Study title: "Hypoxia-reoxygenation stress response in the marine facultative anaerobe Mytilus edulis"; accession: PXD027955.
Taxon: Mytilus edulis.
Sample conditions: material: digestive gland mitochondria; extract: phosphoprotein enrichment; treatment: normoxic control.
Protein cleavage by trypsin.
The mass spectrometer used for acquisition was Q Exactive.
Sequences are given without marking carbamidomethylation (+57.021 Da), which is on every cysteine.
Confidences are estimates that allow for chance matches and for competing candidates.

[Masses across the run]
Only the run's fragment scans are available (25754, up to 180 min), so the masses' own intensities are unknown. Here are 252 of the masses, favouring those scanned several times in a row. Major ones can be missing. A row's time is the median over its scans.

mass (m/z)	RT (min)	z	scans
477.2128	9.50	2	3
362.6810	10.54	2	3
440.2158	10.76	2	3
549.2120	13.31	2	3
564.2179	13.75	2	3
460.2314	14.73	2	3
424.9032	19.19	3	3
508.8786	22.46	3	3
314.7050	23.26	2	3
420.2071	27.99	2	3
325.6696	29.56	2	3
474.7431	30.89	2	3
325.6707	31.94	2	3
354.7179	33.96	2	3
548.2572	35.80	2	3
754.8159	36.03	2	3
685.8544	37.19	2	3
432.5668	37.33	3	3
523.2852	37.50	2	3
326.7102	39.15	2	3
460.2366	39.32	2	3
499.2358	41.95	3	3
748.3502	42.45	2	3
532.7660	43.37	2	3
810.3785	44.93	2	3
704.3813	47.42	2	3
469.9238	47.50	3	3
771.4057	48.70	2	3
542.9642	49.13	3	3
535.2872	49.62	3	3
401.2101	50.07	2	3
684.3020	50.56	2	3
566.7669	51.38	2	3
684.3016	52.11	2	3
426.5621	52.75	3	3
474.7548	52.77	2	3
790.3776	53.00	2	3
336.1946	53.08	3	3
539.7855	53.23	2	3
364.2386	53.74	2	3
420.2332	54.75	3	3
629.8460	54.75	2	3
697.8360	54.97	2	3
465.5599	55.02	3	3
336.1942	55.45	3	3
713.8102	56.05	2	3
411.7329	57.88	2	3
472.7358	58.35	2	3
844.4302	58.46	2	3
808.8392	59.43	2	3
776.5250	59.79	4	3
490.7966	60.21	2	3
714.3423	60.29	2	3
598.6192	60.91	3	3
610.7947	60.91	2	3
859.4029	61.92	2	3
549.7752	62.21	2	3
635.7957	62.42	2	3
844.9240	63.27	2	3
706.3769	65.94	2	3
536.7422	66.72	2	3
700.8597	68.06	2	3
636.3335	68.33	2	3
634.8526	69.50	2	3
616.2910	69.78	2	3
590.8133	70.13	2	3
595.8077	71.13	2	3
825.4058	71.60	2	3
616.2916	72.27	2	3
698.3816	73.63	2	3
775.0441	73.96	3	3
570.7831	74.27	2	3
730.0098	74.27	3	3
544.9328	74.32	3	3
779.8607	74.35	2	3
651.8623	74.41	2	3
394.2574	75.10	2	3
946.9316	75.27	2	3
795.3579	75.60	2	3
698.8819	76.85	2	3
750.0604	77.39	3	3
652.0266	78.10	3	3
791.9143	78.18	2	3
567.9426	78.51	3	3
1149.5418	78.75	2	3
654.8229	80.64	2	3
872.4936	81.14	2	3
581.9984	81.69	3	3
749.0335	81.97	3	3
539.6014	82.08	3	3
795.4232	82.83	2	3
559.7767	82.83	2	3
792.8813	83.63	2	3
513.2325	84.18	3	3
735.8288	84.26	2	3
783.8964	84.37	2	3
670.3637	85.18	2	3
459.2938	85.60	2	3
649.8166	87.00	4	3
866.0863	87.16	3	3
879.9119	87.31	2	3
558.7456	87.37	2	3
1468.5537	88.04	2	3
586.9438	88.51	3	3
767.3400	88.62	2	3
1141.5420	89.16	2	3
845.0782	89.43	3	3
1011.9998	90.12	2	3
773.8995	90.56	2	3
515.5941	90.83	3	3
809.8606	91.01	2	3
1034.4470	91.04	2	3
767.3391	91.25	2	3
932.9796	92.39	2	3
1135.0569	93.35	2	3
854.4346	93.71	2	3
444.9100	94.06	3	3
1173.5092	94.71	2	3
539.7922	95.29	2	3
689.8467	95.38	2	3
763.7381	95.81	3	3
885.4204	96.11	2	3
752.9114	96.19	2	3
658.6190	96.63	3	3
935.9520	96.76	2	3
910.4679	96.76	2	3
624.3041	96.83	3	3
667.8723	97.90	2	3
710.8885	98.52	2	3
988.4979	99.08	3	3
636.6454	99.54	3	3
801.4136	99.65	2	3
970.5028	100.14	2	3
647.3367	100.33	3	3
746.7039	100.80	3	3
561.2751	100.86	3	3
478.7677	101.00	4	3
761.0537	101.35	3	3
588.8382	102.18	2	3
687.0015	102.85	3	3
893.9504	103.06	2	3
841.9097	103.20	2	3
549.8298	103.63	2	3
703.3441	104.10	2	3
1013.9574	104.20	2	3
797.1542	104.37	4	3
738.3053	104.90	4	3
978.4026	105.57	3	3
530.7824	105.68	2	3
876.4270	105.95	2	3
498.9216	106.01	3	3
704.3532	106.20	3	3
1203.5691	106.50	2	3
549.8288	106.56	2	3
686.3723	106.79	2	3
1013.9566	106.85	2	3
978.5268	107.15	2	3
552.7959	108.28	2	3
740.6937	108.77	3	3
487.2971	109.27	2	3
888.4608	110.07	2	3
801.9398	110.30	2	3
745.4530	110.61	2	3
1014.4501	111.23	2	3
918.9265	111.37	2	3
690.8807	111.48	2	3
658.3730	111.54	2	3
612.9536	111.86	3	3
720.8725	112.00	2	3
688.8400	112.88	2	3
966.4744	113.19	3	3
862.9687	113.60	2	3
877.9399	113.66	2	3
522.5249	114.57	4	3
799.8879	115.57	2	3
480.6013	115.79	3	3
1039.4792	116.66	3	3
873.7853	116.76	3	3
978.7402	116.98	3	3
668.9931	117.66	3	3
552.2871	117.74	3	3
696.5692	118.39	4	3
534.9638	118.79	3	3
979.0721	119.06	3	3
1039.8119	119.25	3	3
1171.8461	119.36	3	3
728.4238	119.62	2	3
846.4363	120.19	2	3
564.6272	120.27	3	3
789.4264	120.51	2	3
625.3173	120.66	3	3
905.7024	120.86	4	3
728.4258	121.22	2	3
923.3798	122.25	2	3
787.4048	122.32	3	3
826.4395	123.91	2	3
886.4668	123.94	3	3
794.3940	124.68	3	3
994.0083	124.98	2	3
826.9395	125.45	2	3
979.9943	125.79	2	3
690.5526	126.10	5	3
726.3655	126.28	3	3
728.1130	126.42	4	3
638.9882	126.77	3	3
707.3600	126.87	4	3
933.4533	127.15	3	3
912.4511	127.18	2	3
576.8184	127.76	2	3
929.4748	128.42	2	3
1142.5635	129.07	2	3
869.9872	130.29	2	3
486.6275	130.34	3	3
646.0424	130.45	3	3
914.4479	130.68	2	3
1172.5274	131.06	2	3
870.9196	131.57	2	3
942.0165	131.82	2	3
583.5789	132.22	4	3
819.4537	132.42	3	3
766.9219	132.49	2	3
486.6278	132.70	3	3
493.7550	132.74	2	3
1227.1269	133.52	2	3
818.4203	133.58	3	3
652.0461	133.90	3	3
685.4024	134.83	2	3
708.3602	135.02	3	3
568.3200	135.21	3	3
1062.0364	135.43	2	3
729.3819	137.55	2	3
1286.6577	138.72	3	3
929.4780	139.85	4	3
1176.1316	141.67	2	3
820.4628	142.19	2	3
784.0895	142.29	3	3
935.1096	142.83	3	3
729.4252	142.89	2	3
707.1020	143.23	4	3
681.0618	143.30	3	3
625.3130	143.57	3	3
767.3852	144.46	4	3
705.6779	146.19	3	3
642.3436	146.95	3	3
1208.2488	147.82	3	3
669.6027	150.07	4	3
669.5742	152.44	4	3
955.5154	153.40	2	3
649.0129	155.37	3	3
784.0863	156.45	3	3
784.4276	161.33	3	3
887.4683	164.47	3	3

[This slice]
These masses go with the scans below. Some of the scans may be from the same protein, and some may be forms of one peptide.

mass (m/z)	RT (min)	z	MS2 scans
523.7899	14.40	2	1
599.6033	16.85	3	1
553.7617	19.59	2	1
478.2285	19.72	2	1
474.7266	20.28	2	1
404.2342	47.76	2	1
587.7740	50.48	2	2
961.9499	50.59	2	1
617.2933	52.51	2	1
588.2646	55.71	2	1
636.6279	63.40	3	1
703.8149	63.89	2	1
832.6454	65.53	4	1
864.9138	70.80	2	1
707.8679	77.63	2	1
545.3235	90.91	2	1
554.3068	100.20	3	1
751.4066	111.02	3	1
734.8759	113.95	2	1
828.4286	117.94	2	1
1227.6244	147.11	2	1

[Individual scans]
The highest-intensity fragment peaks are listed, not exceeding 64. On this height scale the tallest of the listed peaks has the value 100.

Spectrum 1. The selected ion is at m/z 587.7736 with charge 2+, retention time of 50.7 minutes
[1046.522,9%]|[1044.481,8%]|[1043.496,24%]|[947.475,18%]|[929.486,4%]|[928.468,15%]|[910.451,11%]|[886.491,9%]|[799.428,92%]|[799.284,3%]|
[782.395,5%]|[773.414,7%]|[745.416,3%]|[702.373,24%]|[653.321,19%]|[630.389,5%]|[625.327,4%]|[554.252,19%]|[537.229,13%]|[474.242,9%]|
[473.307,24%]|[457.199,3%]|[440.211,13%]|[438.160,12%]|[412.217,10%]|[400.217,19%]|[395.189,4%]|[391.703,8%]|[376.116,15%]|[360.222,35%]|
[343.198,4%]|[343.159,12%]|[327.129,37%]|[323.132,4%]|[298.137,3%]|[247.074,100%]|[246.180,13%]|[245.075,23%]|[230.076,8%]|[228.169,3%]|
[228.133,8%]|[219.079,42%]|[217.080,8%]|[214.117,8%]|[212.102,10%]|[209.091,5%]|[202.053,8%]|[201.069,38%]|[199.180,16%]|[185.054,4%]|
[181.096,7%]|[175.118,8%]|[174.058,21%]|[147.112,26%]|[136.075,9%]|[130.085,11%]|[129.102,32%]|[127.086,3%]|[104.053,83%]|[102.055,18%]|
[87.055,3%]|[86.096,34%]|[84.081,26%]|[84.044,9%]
Best match: MDEPNDINVK
Match confidence: firm
Could also be: none found
Protein: Uncharacterized protein (MEDL_41114, A0A8S3TCP7)
Marked peaks: y_1 +K (147.112), y_2 +V (246.180), y_3 +N (360.222), y_4 +I (473.307), y_6 +ND (702.373), y_7 +P (799.428), y_7++ (400.217), y_8 +E (928.468), y_9 +D (1043.496), b_2 +MD (247.074), b_3 +E (376.116), y_1-H2O (129.102), y_1-NH3 (130.085), y_2-H2O (228.169), y_3-NH3 (343.198), y_7-NH3 (782.395), y_7-NH3++ (391.703), y_8-H2O (910.451), a_2 (219.079), internal PN (212.102), internal NV (214.117), internal DE-CO (217.080), internal IN (228.133), internal ND (230.076), internal DE (245.075), internal PND (327.129), internal NDI (343.159), internal PNDI (440.211), internal NDIN (457.199), internal PNDIN (554.252), internal PNDINV (653.321), imm. E-H2O (84.044), imm. K-NH3 (84.081), imm. L/I (86.096), imm. N (87.055), imm. E (102.055), imm. M (104.053)

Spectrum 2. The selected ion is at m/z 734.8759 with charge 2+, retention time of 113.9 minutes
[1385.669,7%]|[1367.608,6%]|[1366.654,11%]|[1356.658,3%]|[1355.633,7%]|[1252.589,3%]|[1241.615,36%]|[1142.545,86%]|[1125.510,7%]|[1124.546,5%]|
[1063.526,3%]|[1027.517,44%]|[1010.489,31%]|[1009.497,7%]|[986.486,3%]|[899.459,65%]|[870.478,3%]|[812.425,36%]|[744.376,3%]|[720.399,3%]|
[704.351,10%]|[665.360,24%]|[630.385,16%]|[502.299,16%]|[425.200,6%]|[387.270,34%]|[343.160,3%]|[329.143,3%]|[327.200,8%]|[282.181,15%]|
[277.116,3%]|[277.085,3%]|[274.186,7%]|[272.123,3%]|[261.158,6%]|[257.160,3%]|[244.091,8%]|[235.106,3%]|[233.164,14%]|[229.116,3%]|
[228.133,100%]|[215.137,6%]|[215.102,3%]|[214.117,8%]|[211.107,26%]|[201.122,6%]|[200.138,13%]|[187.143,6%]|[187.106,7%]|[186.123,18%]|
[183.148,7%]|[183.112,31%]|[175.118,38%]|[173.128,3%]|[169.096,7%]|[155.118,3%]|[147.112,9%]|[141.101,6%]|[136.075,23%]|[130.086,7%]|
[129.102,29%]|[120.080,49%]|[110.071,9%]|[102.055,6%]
Best match: LNVDQSFYDLVR
Match confidence: firm
Could also be: none found
Protein: RRAS2 (MEDL_10240, A0A8S3QG56)
Marked peaks: y_1 +R (175.118), y_2 +V (274.186), y_3 +L (387.270), y_4 +D (502.299), y_5 +Y (665.360), y_6 +F (812.425), y_7 +S (899.459), y_8 +Q (1027.517), y_9 +D (1142.545), y_10 +V (1241.615), b_2 +LN (228.133), b_3 +V (327.200), y_2-NH3 (257.160), y_8-H2O (1009.497), y_8-NH3 (1010.489), y_9-NH3 (1125.510), b_2-NH3 (211.107), b_4-NH3 (425.200), a_2 (200.138), internal NV-CO (186.123), internal VD-CO (187.106), internal DL-CO (201.122), internal NV (214.117), internal VD (215.102), internal DL (229.116), internal SF (235.106), internal DQ (244.091), internal NVD (329.143), internal VDQ (343.160), imm. F (120.080), imm. Y (136.075)

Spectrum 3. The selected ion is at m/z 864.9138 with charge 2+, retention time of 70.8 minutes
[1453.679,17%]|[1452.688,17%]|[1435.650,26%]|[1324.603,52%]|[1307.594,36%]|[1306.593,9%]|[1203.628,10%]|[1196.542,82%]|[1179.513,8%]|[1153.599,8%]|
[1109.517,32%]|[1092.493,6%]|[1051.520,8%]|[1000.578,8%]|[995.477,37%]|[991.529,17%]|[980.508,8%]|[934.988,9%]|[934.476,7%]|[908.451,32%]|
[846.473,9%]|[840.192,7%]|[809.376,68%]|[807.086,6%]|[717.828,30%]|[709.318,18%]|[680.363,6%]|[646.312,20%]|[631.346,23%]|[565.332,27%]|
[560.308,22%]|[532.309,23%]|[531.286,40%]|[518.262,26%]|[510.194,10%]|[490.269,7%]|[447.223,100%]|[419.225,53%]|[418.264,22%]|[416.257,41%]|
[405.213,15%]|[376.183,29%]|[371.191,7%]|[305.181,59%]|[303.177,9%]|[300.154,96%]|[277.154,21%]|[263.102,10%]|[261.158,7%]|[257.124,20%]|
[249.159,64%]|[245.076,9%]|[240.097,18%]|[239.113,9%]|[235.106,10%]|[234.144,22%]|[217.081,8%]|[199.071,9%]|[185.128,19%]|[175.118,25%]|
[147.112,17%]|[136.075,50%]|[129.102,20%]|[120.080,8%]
Best match: YIQQSNSVYDDLQR
Match confidence: firm
Could also be: none found
Protein: POLG (MEDL_34641, A0A8S3SLJ1)
Marked peaks: y_1 +R (175.118), y_2 +Q (303.177), y_3 +L (416.257), y_4 +D (531.286), y_5 +D (646.312), y_6 +Y (809.376), y_7 +V (908.451), y_8 +S (995.477), y_9 +N (1109.517), y_10 +S (1196.542), y_11 +Q (1324.603), b_2 +YI (277.154), b_3 +Q (405.213), y_9-NH3 (1092.493), y_10-NH3 (1179.513), y_11-H2O (1306.593), y_12-NH3 (1435.650), y_12-H2O++ (717.828), a_2 (249.159), internal QQ (257.124), imm. Y (136.075)

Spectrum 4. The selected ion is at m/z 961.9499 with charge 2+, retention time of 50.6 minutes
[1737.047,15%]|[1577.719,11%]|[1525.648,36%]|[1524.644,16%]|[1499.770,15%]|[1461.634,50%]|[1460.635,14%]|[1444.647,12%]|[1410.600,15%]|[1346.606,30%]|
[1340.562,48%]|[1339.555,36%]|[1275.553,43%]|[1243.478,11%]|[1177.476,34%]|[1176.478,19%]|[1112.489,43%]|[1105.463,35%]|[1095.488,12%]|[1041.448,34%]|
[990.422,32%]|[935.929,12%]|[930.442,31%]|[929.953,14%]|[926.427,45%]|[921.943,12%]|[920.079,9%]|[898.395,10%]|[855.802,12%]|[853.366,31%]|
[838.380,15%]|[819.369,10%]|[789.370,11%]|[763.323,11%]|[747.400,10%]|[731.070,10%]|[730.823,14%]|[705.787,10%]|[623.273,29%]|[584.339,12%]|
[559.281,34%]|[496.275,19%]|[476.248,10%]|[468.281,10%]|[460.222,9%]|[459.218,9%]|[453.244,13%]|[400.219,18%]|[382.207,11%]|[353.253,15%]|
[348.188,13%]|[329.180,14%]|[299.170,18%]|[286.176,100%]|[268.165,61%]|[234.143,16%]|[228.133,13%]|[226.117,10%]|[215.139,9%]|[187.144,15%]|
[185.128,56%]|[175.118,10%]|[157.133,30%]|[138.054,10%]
Best match: LATLNAYADHTEM(+15.99)QNSK
Match confidence: firm
Could also be: none found
Protein: Uncharacterized protein (MEDL_41114, A0A8S3TCP7)
Marked peaks: y_2 +SK (234.143), y_3 +N (348.188), y_4 +Q (476.248), y_5 +M(+15.99) (623.273), y_7 +TE (853.366), y_8 +H (990.422), y_9 +D (1105.463), y_10 +A (1176.478), y_11 +Y (1339.555), y_12 +A (1410.600), y_13 +N (1524.644), y_14++ +L (819.369), b_2 +LA (185.128), b_3 +T (286.176), b_6 +LNA (584.339), b_7 +Y (747.400), y_4-NH3 (459.218), y_5-CH4SO (559.281), y_7-CH4SO (789.370), y_8-CH4SO (926.427), y_10-CH4SO (1112.489), y_11-CH4SO (1275.553), y_13-CH4SO (1460.635), b_3-H2O (268.165), b_5-NH3 (496.275), a_2 (157.133), prec-CH4SO++ (929.953), internal TL-CO (187.144), internal TL (215.139), internal LN (228.133), internal LNA (299.170), internal TLN (329.180), internal ATLN (400.219), y_11 isotope (1340.562)

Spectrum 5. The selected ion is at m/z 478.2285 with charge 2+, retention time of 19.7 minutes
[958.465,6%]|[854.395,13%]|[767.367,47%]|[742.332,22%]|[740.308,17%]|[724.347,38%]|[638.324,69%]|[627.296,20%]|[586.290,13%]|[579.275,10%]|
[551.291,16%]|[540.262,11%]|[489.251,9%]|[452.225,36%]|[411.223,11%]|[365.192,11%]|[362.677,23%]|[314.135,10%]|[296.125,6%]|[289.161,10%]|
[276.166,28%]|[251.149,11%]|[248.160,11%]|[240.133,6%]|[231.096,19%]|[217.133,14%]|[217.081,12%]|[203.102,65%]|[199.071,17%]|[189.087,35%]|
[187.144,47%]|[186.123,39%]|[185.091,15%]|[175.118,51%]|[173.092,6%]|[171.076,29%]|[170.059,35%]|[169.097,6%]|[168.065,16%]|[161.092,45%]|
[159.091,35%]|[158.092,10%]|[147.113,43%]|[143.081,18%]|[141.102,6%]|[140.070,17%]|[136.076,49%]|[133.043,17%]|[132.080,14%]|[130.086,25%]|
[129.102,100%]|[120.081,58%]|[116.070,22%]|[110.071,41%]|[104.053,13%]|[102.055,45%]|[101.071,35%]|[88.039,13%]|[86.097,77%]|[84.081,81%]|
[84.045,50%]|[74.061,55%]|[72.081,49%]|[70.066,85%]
Best match: TEPSEYTK via the M+1 peak
Match confidence: good
Could also be: none found
Protein: CYP46A1 (MEDL_4947, A0A8S3Q5S0)
Marked peaks: y_1 +K (147.113), y_2 +T (248.160), y_3 +Y (411.223), y_4 +E (540.262), y_5 +S (627.296), y_6 +P (724.347), y_6++ (362.677), b_2 +TE (231.096), y_1-H2O (129.102), y_1-NH3 (130.086), a_1 (74.061), a_2 (203.102), internal EPS-H2O (296.125), internal EPS (314.135), imm. P (70.066), imm. E-H2O (84.045), imm. K-NH3 (84.081), imm. E (102.055), imm. Y (136.076)

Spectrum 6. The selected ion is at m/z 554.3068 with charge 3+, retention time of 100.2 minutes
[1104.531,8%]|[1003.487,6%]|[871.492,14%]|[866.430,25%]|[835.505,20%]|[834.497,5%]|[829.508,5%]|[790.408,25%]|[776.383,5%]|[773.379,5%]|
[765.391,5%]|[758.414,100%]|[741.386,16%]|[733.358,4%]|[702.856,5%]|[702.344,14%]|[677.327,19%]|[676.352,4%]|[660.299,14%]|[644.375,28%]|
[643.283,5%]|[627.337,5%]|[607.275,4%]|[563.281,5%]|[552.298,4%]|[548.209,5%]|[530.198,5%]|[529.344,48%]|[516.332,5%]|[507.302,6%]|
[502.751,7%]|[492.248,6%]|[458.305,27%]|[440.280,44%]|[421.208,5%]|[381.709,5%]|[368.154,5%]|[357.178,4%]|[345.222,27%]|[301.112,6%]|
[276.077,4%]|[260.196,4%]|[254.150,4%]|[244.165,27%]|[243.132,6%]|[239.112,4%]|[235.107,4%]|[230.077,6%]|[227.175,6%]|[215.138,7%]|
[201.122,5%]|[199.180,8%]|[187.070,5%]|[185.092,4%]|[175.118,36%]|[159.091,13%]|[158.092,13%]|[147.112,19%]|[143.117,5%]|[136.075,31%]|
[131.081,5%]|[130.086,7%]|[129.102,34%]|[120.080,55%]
Best match: YKEAANLLNDALGIR
Match confidence: firm
Could also be: none found
Protein: Kinesin light chain (MEDL_11661, A0A8S3QPN7)
Marked peaks: y_1 +R (175.118), y_3 +GI (345.222), y_4 +L (458.305), y_5 +A (529.344), y_6 +D (644.375), y_7 +N (758.414), y_8 +L (871.492), b_3 +YKE (421.208), b_4 +A (492.248), b_5 +A (563.281), b_6 +N (677.327), b_7 +L (790.408), y_1-NH3 (158.092), y_6-NH3 (627.337), y_7-NH3 (741.386), b_6-NH3 (660.299), b_7-NH3 (773.379), internal DA (187.070), internal LL-CO (199.180), internal LL (227.175), internal ND (230.077), internal NDA (301.112), internal DALG (357.178), imm. Y (136.075)

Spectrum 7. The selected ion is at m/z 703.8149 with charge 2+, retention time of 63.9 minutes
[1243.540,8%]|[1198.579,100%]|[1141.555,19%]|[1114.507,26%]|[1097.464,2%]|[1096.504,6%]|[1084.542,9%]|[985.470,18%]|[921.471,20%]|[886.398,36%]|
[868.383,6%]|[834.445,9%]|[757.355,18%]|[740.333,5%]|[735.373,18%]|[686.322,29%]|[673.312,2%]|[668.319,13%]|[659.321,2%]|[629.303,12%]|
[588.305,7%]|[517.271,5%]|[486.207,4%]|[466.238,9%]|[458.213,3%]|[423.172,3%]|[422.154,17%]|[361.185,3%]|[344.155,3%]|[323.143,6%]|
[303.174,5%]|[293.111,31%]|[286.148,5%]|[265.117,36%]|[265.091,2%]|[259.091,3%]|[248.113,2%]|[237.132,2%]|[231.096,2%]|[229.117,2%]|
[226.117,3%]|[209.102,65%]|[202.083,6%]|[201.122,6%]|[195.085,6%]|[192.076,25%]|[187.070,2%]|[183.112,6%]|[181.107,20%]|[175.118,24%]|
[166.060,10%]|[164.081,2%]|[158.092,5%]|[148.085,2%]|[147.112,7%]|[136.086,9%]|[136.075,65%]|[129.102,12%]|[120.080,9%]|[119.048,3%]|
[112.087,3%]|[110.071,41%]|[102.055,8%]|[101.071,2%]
Best match: YEEVEQYYQR
Match confidence: firm
Could also be: none found
Protein: Kinesin light chain (MEDL_11661, A0A8S3QPN7)
Marked peaks: y_1 +R (175.118), y_2 +Q (303.174), y_3 +Y (466.238), y_4 +Y (629.303), y_5 +Q (757.355), y_6 +E (886.398), y_7 +V (985.470), y_8 +E (1114.507), y_9 +E (1243.540), b_2 +YE (293.111), b_3 +E (422.154), y_1-NH3 (158.092), y_2-NH3 (286.148), y_5-NH3 (740.333), y_6-H2O (868.383), y_8-H2O (1096.504), a_2 (265.117), imm. Q (101.071), imm. E (102.055), imm. R-NH3 (112.087), imm. Y (136.075)

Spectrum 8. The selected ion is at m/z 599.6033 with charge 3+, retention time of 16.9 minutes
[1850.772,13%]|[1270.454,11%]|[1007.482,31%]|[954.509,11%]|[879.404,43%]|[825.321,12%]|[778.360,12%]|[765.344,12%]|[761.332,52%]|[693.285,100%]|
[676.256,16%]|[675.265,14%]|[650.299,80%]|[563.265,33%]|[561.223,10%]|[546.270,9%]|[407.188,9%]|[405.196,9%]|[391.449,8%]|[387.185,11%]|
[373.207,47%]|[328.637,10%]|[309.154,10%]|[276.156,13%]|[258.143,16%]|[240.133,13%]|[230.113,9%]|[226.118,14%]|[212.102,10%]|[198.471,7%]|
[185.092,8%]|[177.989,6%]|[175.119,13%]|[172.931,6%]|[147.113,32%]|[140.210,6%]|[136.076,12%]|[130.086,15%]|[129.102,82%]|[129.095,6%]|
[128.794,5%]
Best match: KYDGNDPQTQSGTEEK
Match confidence: firm
Could also be: none found
Protein: Kinesin light chain (MEDL_11661, A0A8S3QPN7)
Marked peaks: y_1 +K (147.113), y_2 +E (276.156), y_3 +E (405.196), y_5 +GT (563.265), y_6 +S (650.299), y_7 +Q (778.360), y_8 +T (879.404), b_3 +KYD (407.188), b_6 +GND (693.285), b_14++ (761.332), y_1-H2O (129.102), y_1-NH3 (130.086), y_2-H2O (258.143), y_3-H2O (387.185), b_5-NH3 (561.223), b_6-H2O (675.265), b_6-NH3 (676.256), internal QT-H2O (212.102), internal PQ (226.118), internal QT (230.113), imm. Y (136.076)

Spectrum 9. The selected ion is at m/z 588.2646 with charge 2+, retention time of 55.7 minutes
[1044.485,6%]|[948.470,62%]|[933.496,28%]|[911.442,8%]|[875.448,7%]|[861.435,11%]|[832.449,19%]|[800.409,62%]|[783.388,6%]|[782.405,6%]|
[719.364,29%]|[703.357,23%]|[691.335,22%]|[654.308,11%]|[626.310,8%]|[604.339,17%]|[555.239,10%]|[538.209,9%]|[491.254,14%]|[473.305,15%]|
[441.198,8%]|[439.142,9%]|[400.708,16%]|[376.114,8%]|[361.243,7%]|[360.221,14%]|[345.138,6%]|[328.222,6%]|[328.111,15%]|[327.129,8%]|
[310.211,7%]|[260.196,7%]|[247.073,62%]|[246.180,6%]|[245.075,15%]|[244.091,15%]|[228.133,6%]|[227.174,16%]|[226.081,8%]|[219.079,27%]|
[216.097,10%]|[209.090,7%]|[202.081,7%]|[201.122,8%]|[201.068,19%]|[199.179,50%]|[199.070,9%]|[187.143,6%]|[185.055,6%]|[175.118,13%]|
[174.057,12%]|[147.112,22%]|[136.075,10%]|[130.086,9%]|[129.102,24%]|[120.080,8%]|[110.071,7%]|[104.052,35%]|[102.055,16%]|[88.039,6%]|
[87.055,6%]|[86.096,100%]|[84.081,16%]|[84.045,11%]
Compared with scan 1, the neutral mass is about 0.98 Da heavier. The peaks in common include that scan's b_2, b_3, y_1, y_2, y_3 and y_4. Moved by the same mass, divided by the ion's charge: that scan's y_6 to 703.357, y_7 to 800.409, y_7++ to 400.708, y_9 to 1044.485.
Best match: MDEPN(+0.98)DINVK
Match confidence: good
Could also be: none found
Protein: Uncharacterized protein (MEDL_41114, A0A8S3TCP7)
Marked peaks: y_1 +K (147.112), y_2 +V (246.180), y_3 +N (360.221), y_4 +I (473.305), y_6 +N(+0.98)D (703.357), y_7 +P (800.409), y_7++ (400.708), y_9 +DE (1044.485), b_2 +MD (247.073), b_3 +E (376.114), y_1-H2O (129.102), y_1-NH3 (130.086), y_7-H2O (782.405), y_7-NH3 (783.388), y_8-H2O (911.442), a_2 (219.079), internal IN (228.133), internal DE (245.075), internal PN(+0.98)D (328.111), internal PN(+0.98)DI (441.198), internal PN(+0.98)DIN (555.239), internal PN(+0.98)DINV (654.308), imm. E-H2O (84.045), imm. K-NH3 (84.081), imm. L/I (86.096), imm. N (87.055), imm. D (88.039), imm. E (102.055), imm. M (104.052)

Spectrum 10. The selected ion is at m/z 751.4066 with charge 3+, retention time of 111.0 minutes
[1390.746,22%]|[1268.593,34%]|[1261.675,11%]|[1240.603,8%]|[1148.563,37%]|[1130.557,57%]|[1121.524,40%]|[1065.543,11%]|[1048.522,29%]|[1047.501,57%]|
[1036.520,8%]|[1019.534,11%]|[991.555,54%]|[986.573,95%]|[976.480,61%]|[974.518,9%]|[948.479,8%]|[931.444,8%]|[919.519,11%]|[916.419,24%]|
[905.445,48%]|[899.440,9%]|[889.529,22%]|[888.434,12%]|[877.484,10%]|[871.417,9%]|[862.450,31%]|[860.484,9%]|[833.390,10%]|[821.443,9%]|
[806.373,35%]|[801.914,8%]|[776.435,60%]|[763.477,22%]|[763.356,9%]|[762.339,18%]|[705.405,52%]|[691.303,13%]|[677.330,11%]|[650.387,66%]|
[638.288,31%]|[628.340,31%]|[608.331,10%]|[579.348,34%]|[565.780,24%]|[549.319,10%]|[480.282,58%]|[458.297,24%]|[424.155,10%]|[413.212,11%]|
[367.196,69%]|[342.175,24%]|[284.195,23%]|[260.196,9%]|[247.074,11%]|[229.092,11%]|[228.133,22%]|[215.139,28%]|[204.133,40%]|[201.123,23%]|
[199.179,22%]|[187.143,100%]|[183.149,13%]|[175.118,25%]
Best match: TLGNDHPAVAATLNNLAVLYGK
Match confidence: firm
Could also be: none found
Protein: Kinesin light chain (MEDL_11661, A0A8S3QPN7)
Marked peaks: y_2 +GK (204.133), y_3 +Y (367.196), y_4 +L (480.282), y_5 +V (579.348), y_6 +A (650.387), y_7 +L (763.477), y_9 +NN (991.555), y_20++ (1019.534), b_2 +TL (215.139), b_6 (638.288), b_8 +PA (806.373), b_9 +V (905.445), b_10 +A (976.480), b_12 +AT (1148.563), b_16++ (801.914), y_8-NH3 (860.484), y_9-NH3 (974.518), b_12-H2O (1130.557), b_12-H2O++ (565.780), a_2 (187.143), internal LN (228.133), internal NN (229.092), internal LAV (284.195), internal LNN (342.175), internal NNLA (413.212), internal GNDH (424.155)

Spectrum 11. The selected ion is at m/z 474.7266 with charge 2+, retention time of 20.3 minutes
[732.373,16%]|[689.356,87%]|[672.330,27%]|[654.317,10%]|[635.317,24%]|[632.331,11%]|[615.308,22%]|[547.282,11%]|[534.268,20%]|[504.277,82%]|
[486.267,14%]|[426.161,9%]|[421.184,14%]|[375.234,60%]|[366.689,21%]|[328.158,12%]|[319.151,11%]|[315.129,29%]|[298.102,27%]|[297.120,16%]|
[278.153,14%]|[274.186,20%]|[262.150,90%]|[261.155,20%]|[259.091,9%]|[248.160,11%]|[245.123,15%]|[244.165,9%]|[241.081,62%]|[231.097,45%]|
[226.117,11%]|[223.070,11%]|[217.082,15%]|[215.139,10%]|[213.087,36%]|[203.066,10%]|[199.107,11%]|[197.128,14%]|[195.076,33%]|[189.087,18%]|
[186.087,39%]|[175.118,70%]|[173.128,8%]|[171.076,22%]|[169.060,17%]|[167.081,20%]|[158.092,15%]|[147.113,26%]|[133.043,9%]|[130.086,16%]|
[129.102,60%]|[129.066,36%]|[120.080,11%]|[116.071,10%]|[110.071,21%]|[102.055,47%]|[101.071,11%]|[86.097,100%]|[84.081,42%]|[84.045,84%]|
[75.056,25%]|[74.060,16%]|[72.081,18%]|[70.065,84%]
Best match: EEGQELSR via the M+1 peak
Match confidence: firm
Could also be: none found
Protein: RRAS2 (MEDL_10240, A0A8S3QG56)
Marked peaks: y_1 +R (175.118), y_2 +S (262.150), y_3 +L (375.234), y_4 +E (504.277), y_5 +Q (632.331), y_6 +G (689.356), b_2 +EE (259.091), y_1-NH3 (158.092), y_2-NH3 (245.123), y_4-H2O (486.267), y_5-NH3 (615.308), y_6-NH3 (672.330), b_2-H2O (241.081), b_3-H2O (298.102), b_4-H2O (426.161), a_1 (102.055), a_2 (231.097), internal GQ (186.087), internal EGQ-H2O (297.120), internal EGQ (315.129), imm. E-H2O (84.045), imm. L/I (86.097), imm. Q (101.071)

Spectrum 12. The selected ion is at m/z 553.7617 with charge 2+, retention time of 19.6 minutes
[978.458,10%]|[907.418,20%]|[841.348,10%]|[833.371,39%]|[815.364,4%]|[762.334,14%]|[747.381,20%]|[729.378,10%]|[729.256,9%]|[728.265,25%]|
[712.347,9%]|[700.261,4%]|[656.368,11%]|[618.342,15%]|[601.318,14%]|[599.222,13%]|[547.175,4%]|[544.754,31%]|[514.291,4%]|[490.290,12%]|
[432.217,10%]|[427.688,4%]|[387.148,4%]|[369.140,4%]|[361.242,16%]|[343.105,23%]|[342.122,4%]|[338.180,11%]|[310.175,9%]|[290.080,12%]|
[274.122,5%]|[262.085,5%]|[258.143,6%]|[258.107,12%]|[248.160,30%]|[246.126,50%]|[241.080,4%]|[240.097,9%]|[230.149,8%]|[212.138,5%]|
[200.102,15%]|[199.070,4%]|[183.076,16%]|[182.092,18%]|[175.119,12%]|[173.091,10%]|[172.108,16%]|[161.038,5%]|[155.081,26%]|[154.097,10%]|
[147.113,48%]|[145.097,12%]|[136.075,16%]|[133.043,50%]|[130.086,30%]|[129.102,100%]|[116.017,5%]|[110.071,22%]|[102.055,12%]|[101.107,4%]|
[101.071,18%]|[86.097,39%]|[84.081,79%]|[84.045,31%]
Best match: QACEQELTK
Match confidence: firm
Could also be: none found
Protein: Voltage-gated hydrogen channel 1 (MEDL_43670, A0A8S3TPU6)
Marked peaks: y_1 +K (147.113), y_2 +T (248.160), y_3 +L (361.242), y_4 +E (490.290), y_5 +Q (618.342), y_6 +E (747.381), y_7 +C (907.418), y_8 +A (978.458), b_2 +QA (200.102), y_1-H2O (129.102), y_1-NH3 (130.086), y_2-H2O (230.149), y_5-NH3 (601.318), y_6-H2O (729.378), b_2-H2O (182.092), b_2-NH3 (183.076), b_3-H2O (342.122), b_3-NH3 (343.105), b_5-H2O (599.222), b_6-H2O (728.265), b_6-NH3 (729.256), b_7-H2O (841.348), a_1 (101.071), a_2 (172.108), prec-H2O++ (544.754), internal EQ-H2O (240.097), internal EQ (258.107), internal CE-CO (262.085), internal CE (290.080), internal EQE-H2O (369.140), internal EQE (387.148), internal CEQE (547.175), imm. E-H2O (84.045), imm. K-NH3 (84.081), imm. L/I (86.097), imm. K (101.107), imm. E (102.055), imm. C(cam) (133.043)

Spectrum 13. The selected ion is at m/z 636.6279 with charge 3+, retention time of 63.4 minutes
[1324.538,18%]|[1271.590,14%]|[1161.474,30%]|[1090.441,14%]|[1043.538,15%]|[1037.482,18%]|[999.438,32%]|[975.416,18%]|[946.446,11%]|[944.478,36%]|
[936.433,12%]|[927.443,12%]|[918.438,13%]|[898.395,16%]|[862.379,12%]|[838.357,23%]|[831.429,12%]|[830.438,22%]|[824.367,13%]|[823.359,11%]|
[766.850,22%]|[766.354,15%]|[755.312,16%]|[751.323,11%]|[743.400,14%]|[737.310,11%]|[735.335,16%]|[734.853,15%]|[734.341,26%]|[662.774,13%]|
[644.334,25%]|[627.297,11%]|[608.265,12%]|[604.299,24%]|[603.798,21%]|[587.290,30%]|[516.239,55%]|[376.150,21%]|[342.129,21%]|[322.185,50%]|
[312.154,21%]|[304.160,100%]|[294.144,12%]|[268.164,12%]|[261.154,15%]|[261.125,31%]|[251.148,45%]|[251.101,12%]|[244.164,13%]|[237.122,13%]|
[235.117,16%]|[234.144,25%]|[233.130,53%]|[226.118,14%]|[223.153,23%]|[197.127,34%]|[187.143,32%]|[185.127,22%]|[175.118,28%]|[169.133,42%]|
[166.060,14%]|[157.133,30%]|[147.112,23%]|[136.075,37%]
Against scan 4, the neutral mass is about 15.02 Da lighter. Recurring here: scan 4's b_2 and y_2. Moved by the same mass: that scan's y_7 to 838.357, y_8 to 975.416, y_9 to 1090.441, y_10 to 1161.474, y_11 to 1324.538.
Best match: LATLNAYADHTEMQN(+0.98)SK
Match confidence: fair
Could also be: LATLNAYADHTEMQ(+0.98)NSK (speculative)
Too few site-determining ions to place the modification firmly.
Protein: Uncharacterized protein (MEDL_41114, A0A8S3TCP7)
Marked peaks (best match): y_1 +K (147.112), y_2 +S (234.144), y_5 +MQN(+0.98) (608.265), y_6 +E (737.310), y_7 +T (838.357), y_8 +H (975.416), y_9 +D (1090.441), y_10 +A (1161.474), y_11 +Y (1324.538), y_11++ (662.774), y_13++ +NA (755.312), y_15++ +TL (862.379), b_2 +LA (185.127), b_3-H2O (268.164), a_2 (157.133), imm. Y (136.075)

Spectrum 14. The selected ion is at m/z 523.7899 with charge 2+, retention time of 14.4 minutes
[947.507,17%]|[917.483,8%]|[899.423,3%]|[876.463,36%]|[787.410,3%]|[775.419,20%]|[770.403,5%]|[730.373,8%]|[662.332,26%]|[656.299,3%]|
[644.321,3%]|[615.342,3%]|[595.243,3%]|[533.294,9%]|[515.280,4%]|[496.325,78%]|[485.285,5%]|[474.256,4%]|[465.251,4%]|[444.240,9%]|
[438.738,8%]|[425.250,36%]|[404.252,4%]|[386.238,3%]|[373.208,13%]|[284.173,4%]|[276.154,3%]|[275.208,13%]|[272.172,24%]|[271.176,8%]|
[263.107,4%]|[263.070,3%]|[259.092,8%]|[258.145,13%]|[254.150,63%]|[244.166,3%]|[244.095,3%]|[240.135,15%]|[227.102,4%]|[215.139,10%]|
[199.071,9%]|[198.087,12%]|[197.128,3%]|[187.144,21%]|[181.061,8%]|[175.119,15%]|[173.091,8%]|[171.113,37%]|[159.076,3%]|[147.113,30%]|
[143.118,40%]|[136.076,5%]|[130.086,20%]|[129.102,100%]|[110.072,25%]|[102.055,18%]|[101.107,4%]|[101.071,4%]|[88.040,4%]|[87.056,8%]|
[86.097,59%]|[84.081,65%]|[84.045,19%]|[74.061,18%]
Best match: VATLEEEKK
Match confidence: firm
Could also be: none found
Protein: Kinesin light chain (MEDL_11661, A0A8S3QPN7)
Marked peaks: y_1 +K (147.113), y_2 +K (275.208), y_3 +E (404.252), y_4 +E (533.294), y_5 +E (662.332), y_6 +L (775.419), y_7 +T (876.463), y_7++ (438.738), y_8 +A (947.507), y_8++ (474.256), b_2 +VA (171.113), y_1-H2O (129.102), y_1-NH3 (130.086), y_3-H2O (386.238), y_4-H2O++ (258.145), y_5-H2O (644.321), y_8-H2O++ (465.251), b_3-H2O (254.150), a_2 (143.118), a_3 (244.166), prec-NH3++ (515.280), internal AT (173.091), internal TL-CO (187.144), internal TL-H2O (197.128), internal TL (215.139), internal EE (259.092), imm. T (74.061), imm. E-H2O (84.045), imm. K-NH3 (84.081), imm. L/I (86.097), imm. K (101.107), imm. E (102.055)

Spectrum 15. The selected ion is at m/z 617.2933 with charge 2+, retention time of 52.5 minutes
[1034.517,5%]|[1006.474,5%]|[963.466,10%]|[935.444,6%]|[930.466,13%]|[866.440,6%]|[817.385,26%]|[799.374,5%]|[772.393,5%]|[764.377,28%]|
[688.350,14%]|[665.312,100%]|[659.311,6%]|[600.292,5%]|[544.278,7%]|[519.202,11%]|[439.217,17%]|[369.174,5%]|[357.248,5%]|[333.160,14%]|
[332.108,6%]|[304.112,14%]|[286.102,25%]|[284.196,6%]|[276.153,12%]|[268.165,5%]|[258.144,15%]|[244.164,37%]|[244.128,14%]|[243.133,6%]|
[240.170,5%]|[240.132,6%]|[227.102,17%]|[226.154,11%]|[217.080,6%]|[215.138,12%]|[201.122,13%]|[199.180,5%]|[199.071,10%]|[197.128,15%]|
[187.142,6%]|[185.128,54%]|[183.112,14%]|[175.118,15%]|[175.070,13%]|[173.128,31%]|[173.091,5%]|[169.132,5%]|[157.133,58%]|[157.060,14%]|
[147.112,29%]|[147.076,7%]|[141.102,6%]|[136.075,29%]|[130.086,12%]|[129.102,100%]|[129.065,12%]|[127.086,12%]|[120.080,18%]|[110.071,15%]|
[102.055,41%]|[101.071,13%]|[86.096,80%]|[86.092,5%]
Best match: SSEIESEDLPK
Match confidence: firm
Could also be: none found
Protein: Uncharacterized protein (MEDL_18875, A0A8S3RC25)
Marked peaks: y_1 +K (147.112), y_2 +P (244.164), y_3 +L (357.248), y_6 +SED (688.350), y_7 +E (817.385), y_8 +I (930.466), b_2 +SS (175.070), b_3 +E (304.112), y_1-H2O (129.102), y_1-NH3 (130.086), y_2-H2O (226.154), y_7-H2O (799.374), b_2-H2O (157.060), b_3-H2O (286.102), a_2 (147.076), internal SED (332.108), imm. L/I (86.096), imm. E (102.055)

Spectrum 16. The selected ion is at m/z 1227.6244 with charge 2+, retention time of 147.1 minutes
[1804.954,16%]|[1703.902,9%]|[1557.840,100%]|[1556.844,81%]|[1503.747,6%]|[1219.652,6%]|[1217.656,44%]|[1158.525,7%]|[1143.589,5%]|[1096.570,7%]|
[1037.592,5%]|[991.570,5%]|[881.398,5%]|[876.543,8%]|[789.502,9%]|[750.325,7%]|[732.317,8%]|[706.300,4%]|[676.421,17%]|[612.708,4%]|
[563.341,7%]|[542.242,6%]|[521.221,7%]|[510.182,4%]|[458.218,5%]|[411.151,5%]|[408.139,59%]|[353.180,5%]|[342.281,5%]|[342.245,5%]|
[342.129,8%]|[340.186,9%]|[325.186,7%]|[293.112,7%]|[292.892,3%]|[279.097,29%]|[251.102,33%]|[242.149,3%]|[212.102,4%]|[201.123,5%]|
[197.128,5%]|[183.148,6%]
Best match: no reliable match

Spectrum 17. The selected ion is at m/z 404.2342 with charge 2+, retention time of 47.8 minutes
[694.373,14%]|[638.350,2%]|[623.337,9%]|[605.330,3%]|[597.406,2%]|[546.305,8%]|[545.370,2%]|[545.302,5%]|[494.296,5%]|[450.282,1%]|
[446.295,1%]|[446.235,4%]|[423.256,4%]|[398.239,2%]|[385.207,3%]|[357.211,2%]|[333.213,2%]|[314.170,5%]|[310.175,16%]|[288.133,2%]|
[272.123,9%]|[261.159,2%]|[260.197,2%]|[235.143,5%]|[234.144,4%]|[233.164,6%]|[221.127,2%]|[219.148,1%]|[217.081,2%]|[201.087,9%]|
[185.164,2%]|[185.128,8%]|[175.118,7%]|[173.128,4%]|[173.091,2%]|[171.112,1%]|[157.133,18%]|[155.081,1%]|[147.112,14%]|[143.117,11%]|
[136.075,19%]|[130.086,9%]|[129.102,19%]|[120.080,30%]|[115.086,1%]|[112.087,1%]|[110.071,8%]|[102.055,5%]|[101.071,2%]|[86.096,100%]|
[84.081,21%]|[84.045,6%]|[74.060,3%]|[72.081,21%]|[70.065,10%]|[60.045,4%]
Best match: LAEALYK
Match confidence: firm
Could also be: none found
Protein: Kinesin light chain (MEDL_11661, A0A8S3QPN7)
Marked peaks: y_1 +K (147.112), y_2 +Y (310.175), y_3 +L (423.256), y_4 +A (494.296), y_5 +E (623.337), y_6 +A (694.373), b_2 +LA (185.128), b_3 +E (314.170), b_4 +A (385.207), y_1-H2O (129.102), y_1-NH3 (130.086), y_5-H2O (605.330), a_2 (157.133), a_4 (357.211), internal AE-CO (173.091), internal AE (201.087), internal AEA (272.123), imm. E-H2O (84.045), imm. K-NH3 (84.081), imm. L/I (86.096), imm. E (102.055), imm. Y (136.075)

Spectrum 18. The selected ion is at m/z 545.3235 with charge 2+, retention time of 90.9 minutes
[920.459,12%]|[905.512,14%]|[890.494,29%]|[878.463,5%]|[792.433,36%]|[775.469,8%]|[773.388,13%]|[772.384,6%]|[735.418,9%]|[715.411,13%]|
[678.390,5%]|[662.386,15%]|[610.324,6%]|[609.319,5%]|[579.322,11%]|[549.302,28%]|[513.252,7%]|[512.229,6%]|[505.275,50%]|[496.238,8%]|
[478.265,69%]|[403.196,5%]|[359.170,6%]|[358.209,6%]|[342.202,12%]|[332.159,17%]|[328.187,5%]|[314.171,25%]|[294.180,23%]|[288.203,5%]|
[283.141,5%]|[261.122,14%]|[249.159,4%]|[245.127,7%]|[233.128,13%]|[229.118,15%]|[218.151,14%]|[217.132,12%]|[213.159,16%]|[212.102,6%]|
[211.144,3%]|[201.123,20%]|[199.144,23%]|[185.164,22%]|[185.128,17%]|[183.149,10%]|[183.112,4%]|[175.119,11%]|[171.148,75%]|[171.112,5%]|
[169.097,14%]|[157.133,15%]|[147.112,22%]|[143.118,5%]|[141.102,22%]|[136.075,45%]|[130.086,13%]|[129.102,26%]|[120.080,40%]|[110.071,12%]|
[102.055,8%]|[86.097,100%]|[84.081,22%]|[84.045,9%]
Best match: LALGGVSAFVR
Match confidence: good
Could also be: none found
Protein: CYP46A1 (MEDL_4947, A0A8S3Q5S0)
Marked peaks: y_1 +R (175.119), y_5 (579.322), y_6 +V (678.390), y_7 +G (735.418), y_8 +G (792.433), y_9 +L (905.512), b_2 +LA (185.128), a_2 (157.133), imm. L/I (86.097), imm. F (120.080)
Probably mixed in: VVDLLAPYAK, 2+, precursor 544.82. Ions: y_1 (147.112), b_2 (199.144), y_2 (218.151), b_3 (314.171), y_4 (478.265), y_5 (549.302), y_6 (662.386), y_7 (775.469), y_8 (890.494)

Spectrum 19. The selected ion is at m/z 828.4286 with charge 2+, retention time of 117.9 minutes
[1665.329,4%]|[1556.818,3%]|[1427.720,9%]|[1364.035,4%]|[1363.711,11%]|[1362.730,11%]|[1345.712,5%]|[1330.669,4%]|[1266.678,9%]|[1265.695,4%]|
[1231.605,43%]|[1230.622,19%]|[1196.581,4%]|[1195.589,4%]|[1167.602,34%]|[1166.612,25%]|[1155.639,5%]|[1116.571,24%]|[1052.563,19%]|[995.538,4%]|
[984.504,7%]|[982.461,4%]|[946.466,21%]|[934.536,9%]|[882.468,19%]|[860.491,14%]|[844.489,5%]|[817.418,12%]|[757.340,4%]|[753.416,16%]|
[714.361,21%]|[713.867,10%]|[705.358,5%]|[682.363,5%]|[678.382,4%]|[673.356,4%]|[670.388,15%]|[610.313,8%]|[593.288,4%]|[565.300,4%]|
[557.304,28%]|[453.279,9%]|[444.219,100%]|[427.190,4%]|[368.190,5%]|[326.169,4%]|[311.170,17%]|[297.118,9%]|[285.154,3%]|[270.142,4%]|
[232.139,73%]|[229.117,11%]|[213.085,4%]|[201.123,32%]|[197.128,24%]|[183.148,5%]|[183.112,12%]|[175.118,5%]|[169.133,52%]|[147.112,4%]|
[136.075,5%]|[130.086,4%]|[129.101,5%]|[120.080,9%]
Best match: not identified
Several fragments fit a peptide of similar m/z: EVPVNGLEM(+15.99)LLPDGR, 2+, precursor 827.93. Ions: y_1 (175.118), b_2 (229.117), y_2 (232.139), b_3 (326.169), y_4 (444.219), y_5 (557.304), y_6 (670.388), y_7 (817.418), y_8 (946.466), y_10 (1116.571), y_11 (1230.622)

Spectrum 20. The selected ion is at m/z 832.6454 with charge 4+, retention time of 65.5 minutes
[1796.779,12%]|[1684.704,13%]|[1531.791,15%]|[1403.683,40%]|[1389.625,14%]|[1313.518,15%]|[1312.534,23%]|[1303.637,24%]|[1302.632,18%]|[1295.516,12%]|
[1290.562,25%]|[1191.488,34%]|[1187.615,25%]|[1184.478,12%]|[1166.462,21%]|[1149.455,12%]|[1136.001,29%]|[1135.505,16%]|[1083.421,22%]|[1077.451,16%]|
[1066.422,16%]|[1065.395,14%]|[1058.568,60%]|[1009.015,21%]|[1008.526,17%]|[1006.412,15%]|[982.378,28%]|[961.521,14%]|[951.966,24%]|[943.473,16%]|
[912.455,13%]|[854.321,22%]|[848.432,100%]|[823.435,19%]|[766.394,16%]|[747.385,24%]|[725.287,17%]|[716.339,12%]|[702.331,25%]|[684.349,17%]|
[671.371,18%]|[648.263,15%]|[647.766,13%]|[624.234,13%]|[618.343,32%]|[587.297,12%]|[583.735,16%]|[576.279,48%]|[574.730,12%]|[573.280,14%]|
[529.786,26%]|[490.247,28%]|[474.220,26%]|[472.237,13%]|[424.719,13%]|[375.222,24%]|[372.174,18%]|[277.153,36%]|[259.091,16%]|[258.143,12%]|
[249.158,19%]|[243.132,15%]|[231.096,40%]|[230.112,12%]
Best match: TEENNHEQTTQIEEIKTDEPITEKDVEK
Match confidence: firm
Could also be: none found
Protein: Uncharacterized protein (MEDL_41114, A0A8S3TCP7)
Marked peaks: y_3 +VEK (375.222), y_4 +D (490.247), y_5 +K (618.343), y_6 +E (747.385), y_7 +T (848.432), y_7++ (424.719), y_8 +I (961.521), y_9 +P (1058.568), y_9++ (529.786), y_10 +E (1187.615), y_11 +D (1302.632), y_12 +T (1403.683), y_13 +K (1531.791), y_13++ (766.394), y_16++ +EEI (951.966), y_17++ +I (1008.526), b_2 +TE (231.096), b_6 (725.287), b_7 +E (854.321), b_8 +Q (982.378), b_9 +T (1083.421), b_10 +T (1184.478), b_11 +Q (1312.534), b_15 (1796.779), b_19++ (1135.505), y_2-H2O (258.143), y_4-H2O (472.237), y_16-NH3++ (943.473), b_10-H2O (1166.462), b_10-H2O++ (583.735), b_11-NH3 (1295.516), b_11-H2O++ (647.766), b_11-NH3++ (648.263), internal QT (230.112), internal IE (243.132), internal EE (259.091), internal IEE (372.174), internal KTDE (474.220), internal PITEKD (684.349), b_19++ isotope (1136.001), y_11 isotope (1303.637)

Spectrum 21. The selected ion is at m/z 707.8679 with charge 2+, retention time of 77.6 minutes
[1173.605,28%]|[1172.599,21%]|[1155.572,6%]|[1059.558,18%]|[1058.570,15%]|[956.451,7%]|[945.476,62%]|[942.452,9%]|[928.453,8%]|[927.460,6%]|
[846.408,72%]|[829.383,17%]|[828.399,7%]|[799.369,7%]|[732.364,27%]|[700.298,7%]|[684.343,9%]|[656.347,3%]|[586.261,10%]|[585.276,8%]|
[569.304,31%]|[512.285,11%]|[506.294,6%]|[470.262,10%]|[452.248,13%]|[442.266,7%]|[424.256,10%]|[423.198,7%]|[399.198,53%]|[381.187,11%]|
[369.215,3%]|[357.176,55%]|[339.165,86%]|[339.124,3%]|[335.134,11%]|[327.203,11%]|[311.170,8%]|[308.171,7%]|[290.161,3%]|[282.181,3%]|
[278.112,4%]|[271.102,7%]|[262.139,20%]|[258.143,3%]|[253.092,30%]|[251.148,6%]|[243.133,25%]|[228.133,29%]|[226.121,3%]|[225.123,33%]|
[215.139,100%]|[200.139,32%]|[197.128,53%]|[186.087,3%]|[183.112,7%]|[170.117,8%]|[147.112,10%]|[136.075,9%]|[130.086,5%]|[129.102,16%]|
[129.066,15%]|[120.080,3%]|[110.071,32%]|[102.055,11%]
Best match: EINLVNYGLHDK
Match confidence: firm
Could also be: none found
Protein: Uncharacterized protein (MEDL_41114, A0A8S3TCP7)
Marked peaks: y_1 +K (147.112), y_2 +D (262.139), y_3 +H (399.198), y_4 +L (512.285), y_5 +G (569.304), y_6 +Y (732.364), y_7 +N (846.408), y_8 +V (945.476), y_10 +NL (1172.599), b_2 +EI (243.133), b_3 +N (357.176), b_4 +L (470.262), y_1-H2O (129.102), y_1-NH3 (130.086), y_3-H2O (381.187), y_7-H2O (828.399), y_7-NH3 (829.383), y_8-H2O (927.460), y_8-NH3 (928.453), y_10-NH3 (1155.572), b_2-H2O (225.123), b_3-H2O (339.165), b_4-H2O (452.248), a_1 (102.055), a_2 (215.139), a_4 (442.266), internal IN-CO (200.139), internal IN (228.133), internal LH (251.148), internal HD (253.092), internal NY (278.112), internal GLH (308.171), internal NLV (327.203), internal NYG (335.134), internal GLHD (423.198), imm. H (110.071), imm. Y (136.075), y_10 isotope (1173.605)

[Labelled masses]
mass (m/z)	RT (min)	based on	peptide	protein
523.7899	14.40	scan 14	VATLEEEKK	Kinesin light chain (A0A8S3QPN7)
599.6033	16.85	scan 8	KYDGNDPQTQSGTEEK	Kinesin light chain (A0A8S3QPN7)
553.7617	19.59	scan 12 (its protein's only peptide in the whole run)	QACEQELTK	Voltage-gated hydrogen channel 1 (A0A8S3TPU6) (rests on one peptide)
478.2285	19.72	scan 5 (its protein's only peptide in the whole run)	TEPSEYTK via the M+1 peak	CYP46A1 (A0A8S3Q5S0) (rests on one peptide)
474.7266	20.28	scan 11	EEGQELSR via the M+1 peak	RRAS2 (A0A8S3QG56)
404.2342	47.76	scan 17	LAEALYK	Kinesin light chain (A0A8S3QPN7)
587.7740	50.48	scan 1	MDEPNDINVK	Uncharacterized protein (A0A8S3TCP7)
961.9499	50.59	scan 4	LATLNAYADHTEM(+15.99)QNSK	Uncharacterized protein (A0A8S3TCP7)
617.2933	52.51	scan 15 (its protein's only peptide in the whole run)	SSEIESEDLPK	Uncharacterized protein (A0A8S3RC25) (rests on one peptide)
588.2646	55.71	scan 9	MDEPN(+0.98)DINVK	Uncharacterized protein (A0A8S3TCP7)
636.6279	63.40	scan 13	LATLNAYADHTEMQN(+0.98)SK (site uncertain)	Uncharacterized protein (A0A8S3TCP7)
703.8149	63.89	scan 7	YEEVEQYYQR	Kinesin light chain (A0A8S3QPN7)
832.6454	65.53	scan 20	TEENNHEQTTQIEEIKTDEPITEKDVEK	Uncharacterized protein (A0A8S3TCP7)
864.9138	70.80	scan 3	YIQQSNSVYDDLQR	POLG (A0A8S3SLJ1)
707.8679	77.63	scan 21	EINLVNYGLHDK	Uncharacterized protein (A0A8S3TCP7)
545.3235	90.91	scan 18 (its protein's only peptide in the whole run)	LALGGVSAFVR	CYP46A1 (A0A8S3Q5S0) (rests on one peptide)
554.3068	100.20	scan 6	YKEAANLLNDALGIR	Kinesin light chain (A0A8S3QPN7)
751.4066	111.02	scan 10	TLGNDHPAVAATLNNLAVLYGK	Kinesin light chain (A0A8S3QPN7)
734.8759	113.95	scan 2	LNVDQSFYDLVR	RRAS2 (A0A8S3QG56)
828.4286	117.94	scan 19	unknown	-
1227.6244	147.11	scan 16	unknown	-

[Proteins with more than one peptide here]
- Scans 1, 4, 9, 13, 20 and 21: 4 peptides of Uncharacterized protein (MEDL_41114, A0A8S3TCP7). These scans cover residues 24-61, 214-225 and 279-295 of its 303 residues.
- Scans 2 and 11: 2 peptides of RRAS2 (MEDL_10240, A0A8S3QG56). These scans cover residues 139-146 and 161-172 of its 202 residues.
- Scans 5 and 18: 2 peptides of CYP46A1 (MEDL_4947, A0A8S3Q5S0). These scans cover residues 324-331 and 335-345 of its 612 residues.
- Scans 6, 7, 8, 10, 14 and 17: 6 peptides of Kinesin light chain (MEDL_11661, A0A8S3QPN7). These scans cover residues 148-156, 166-181, 320-334, 337-358, 404-413 and 478-484 of its 707 residues.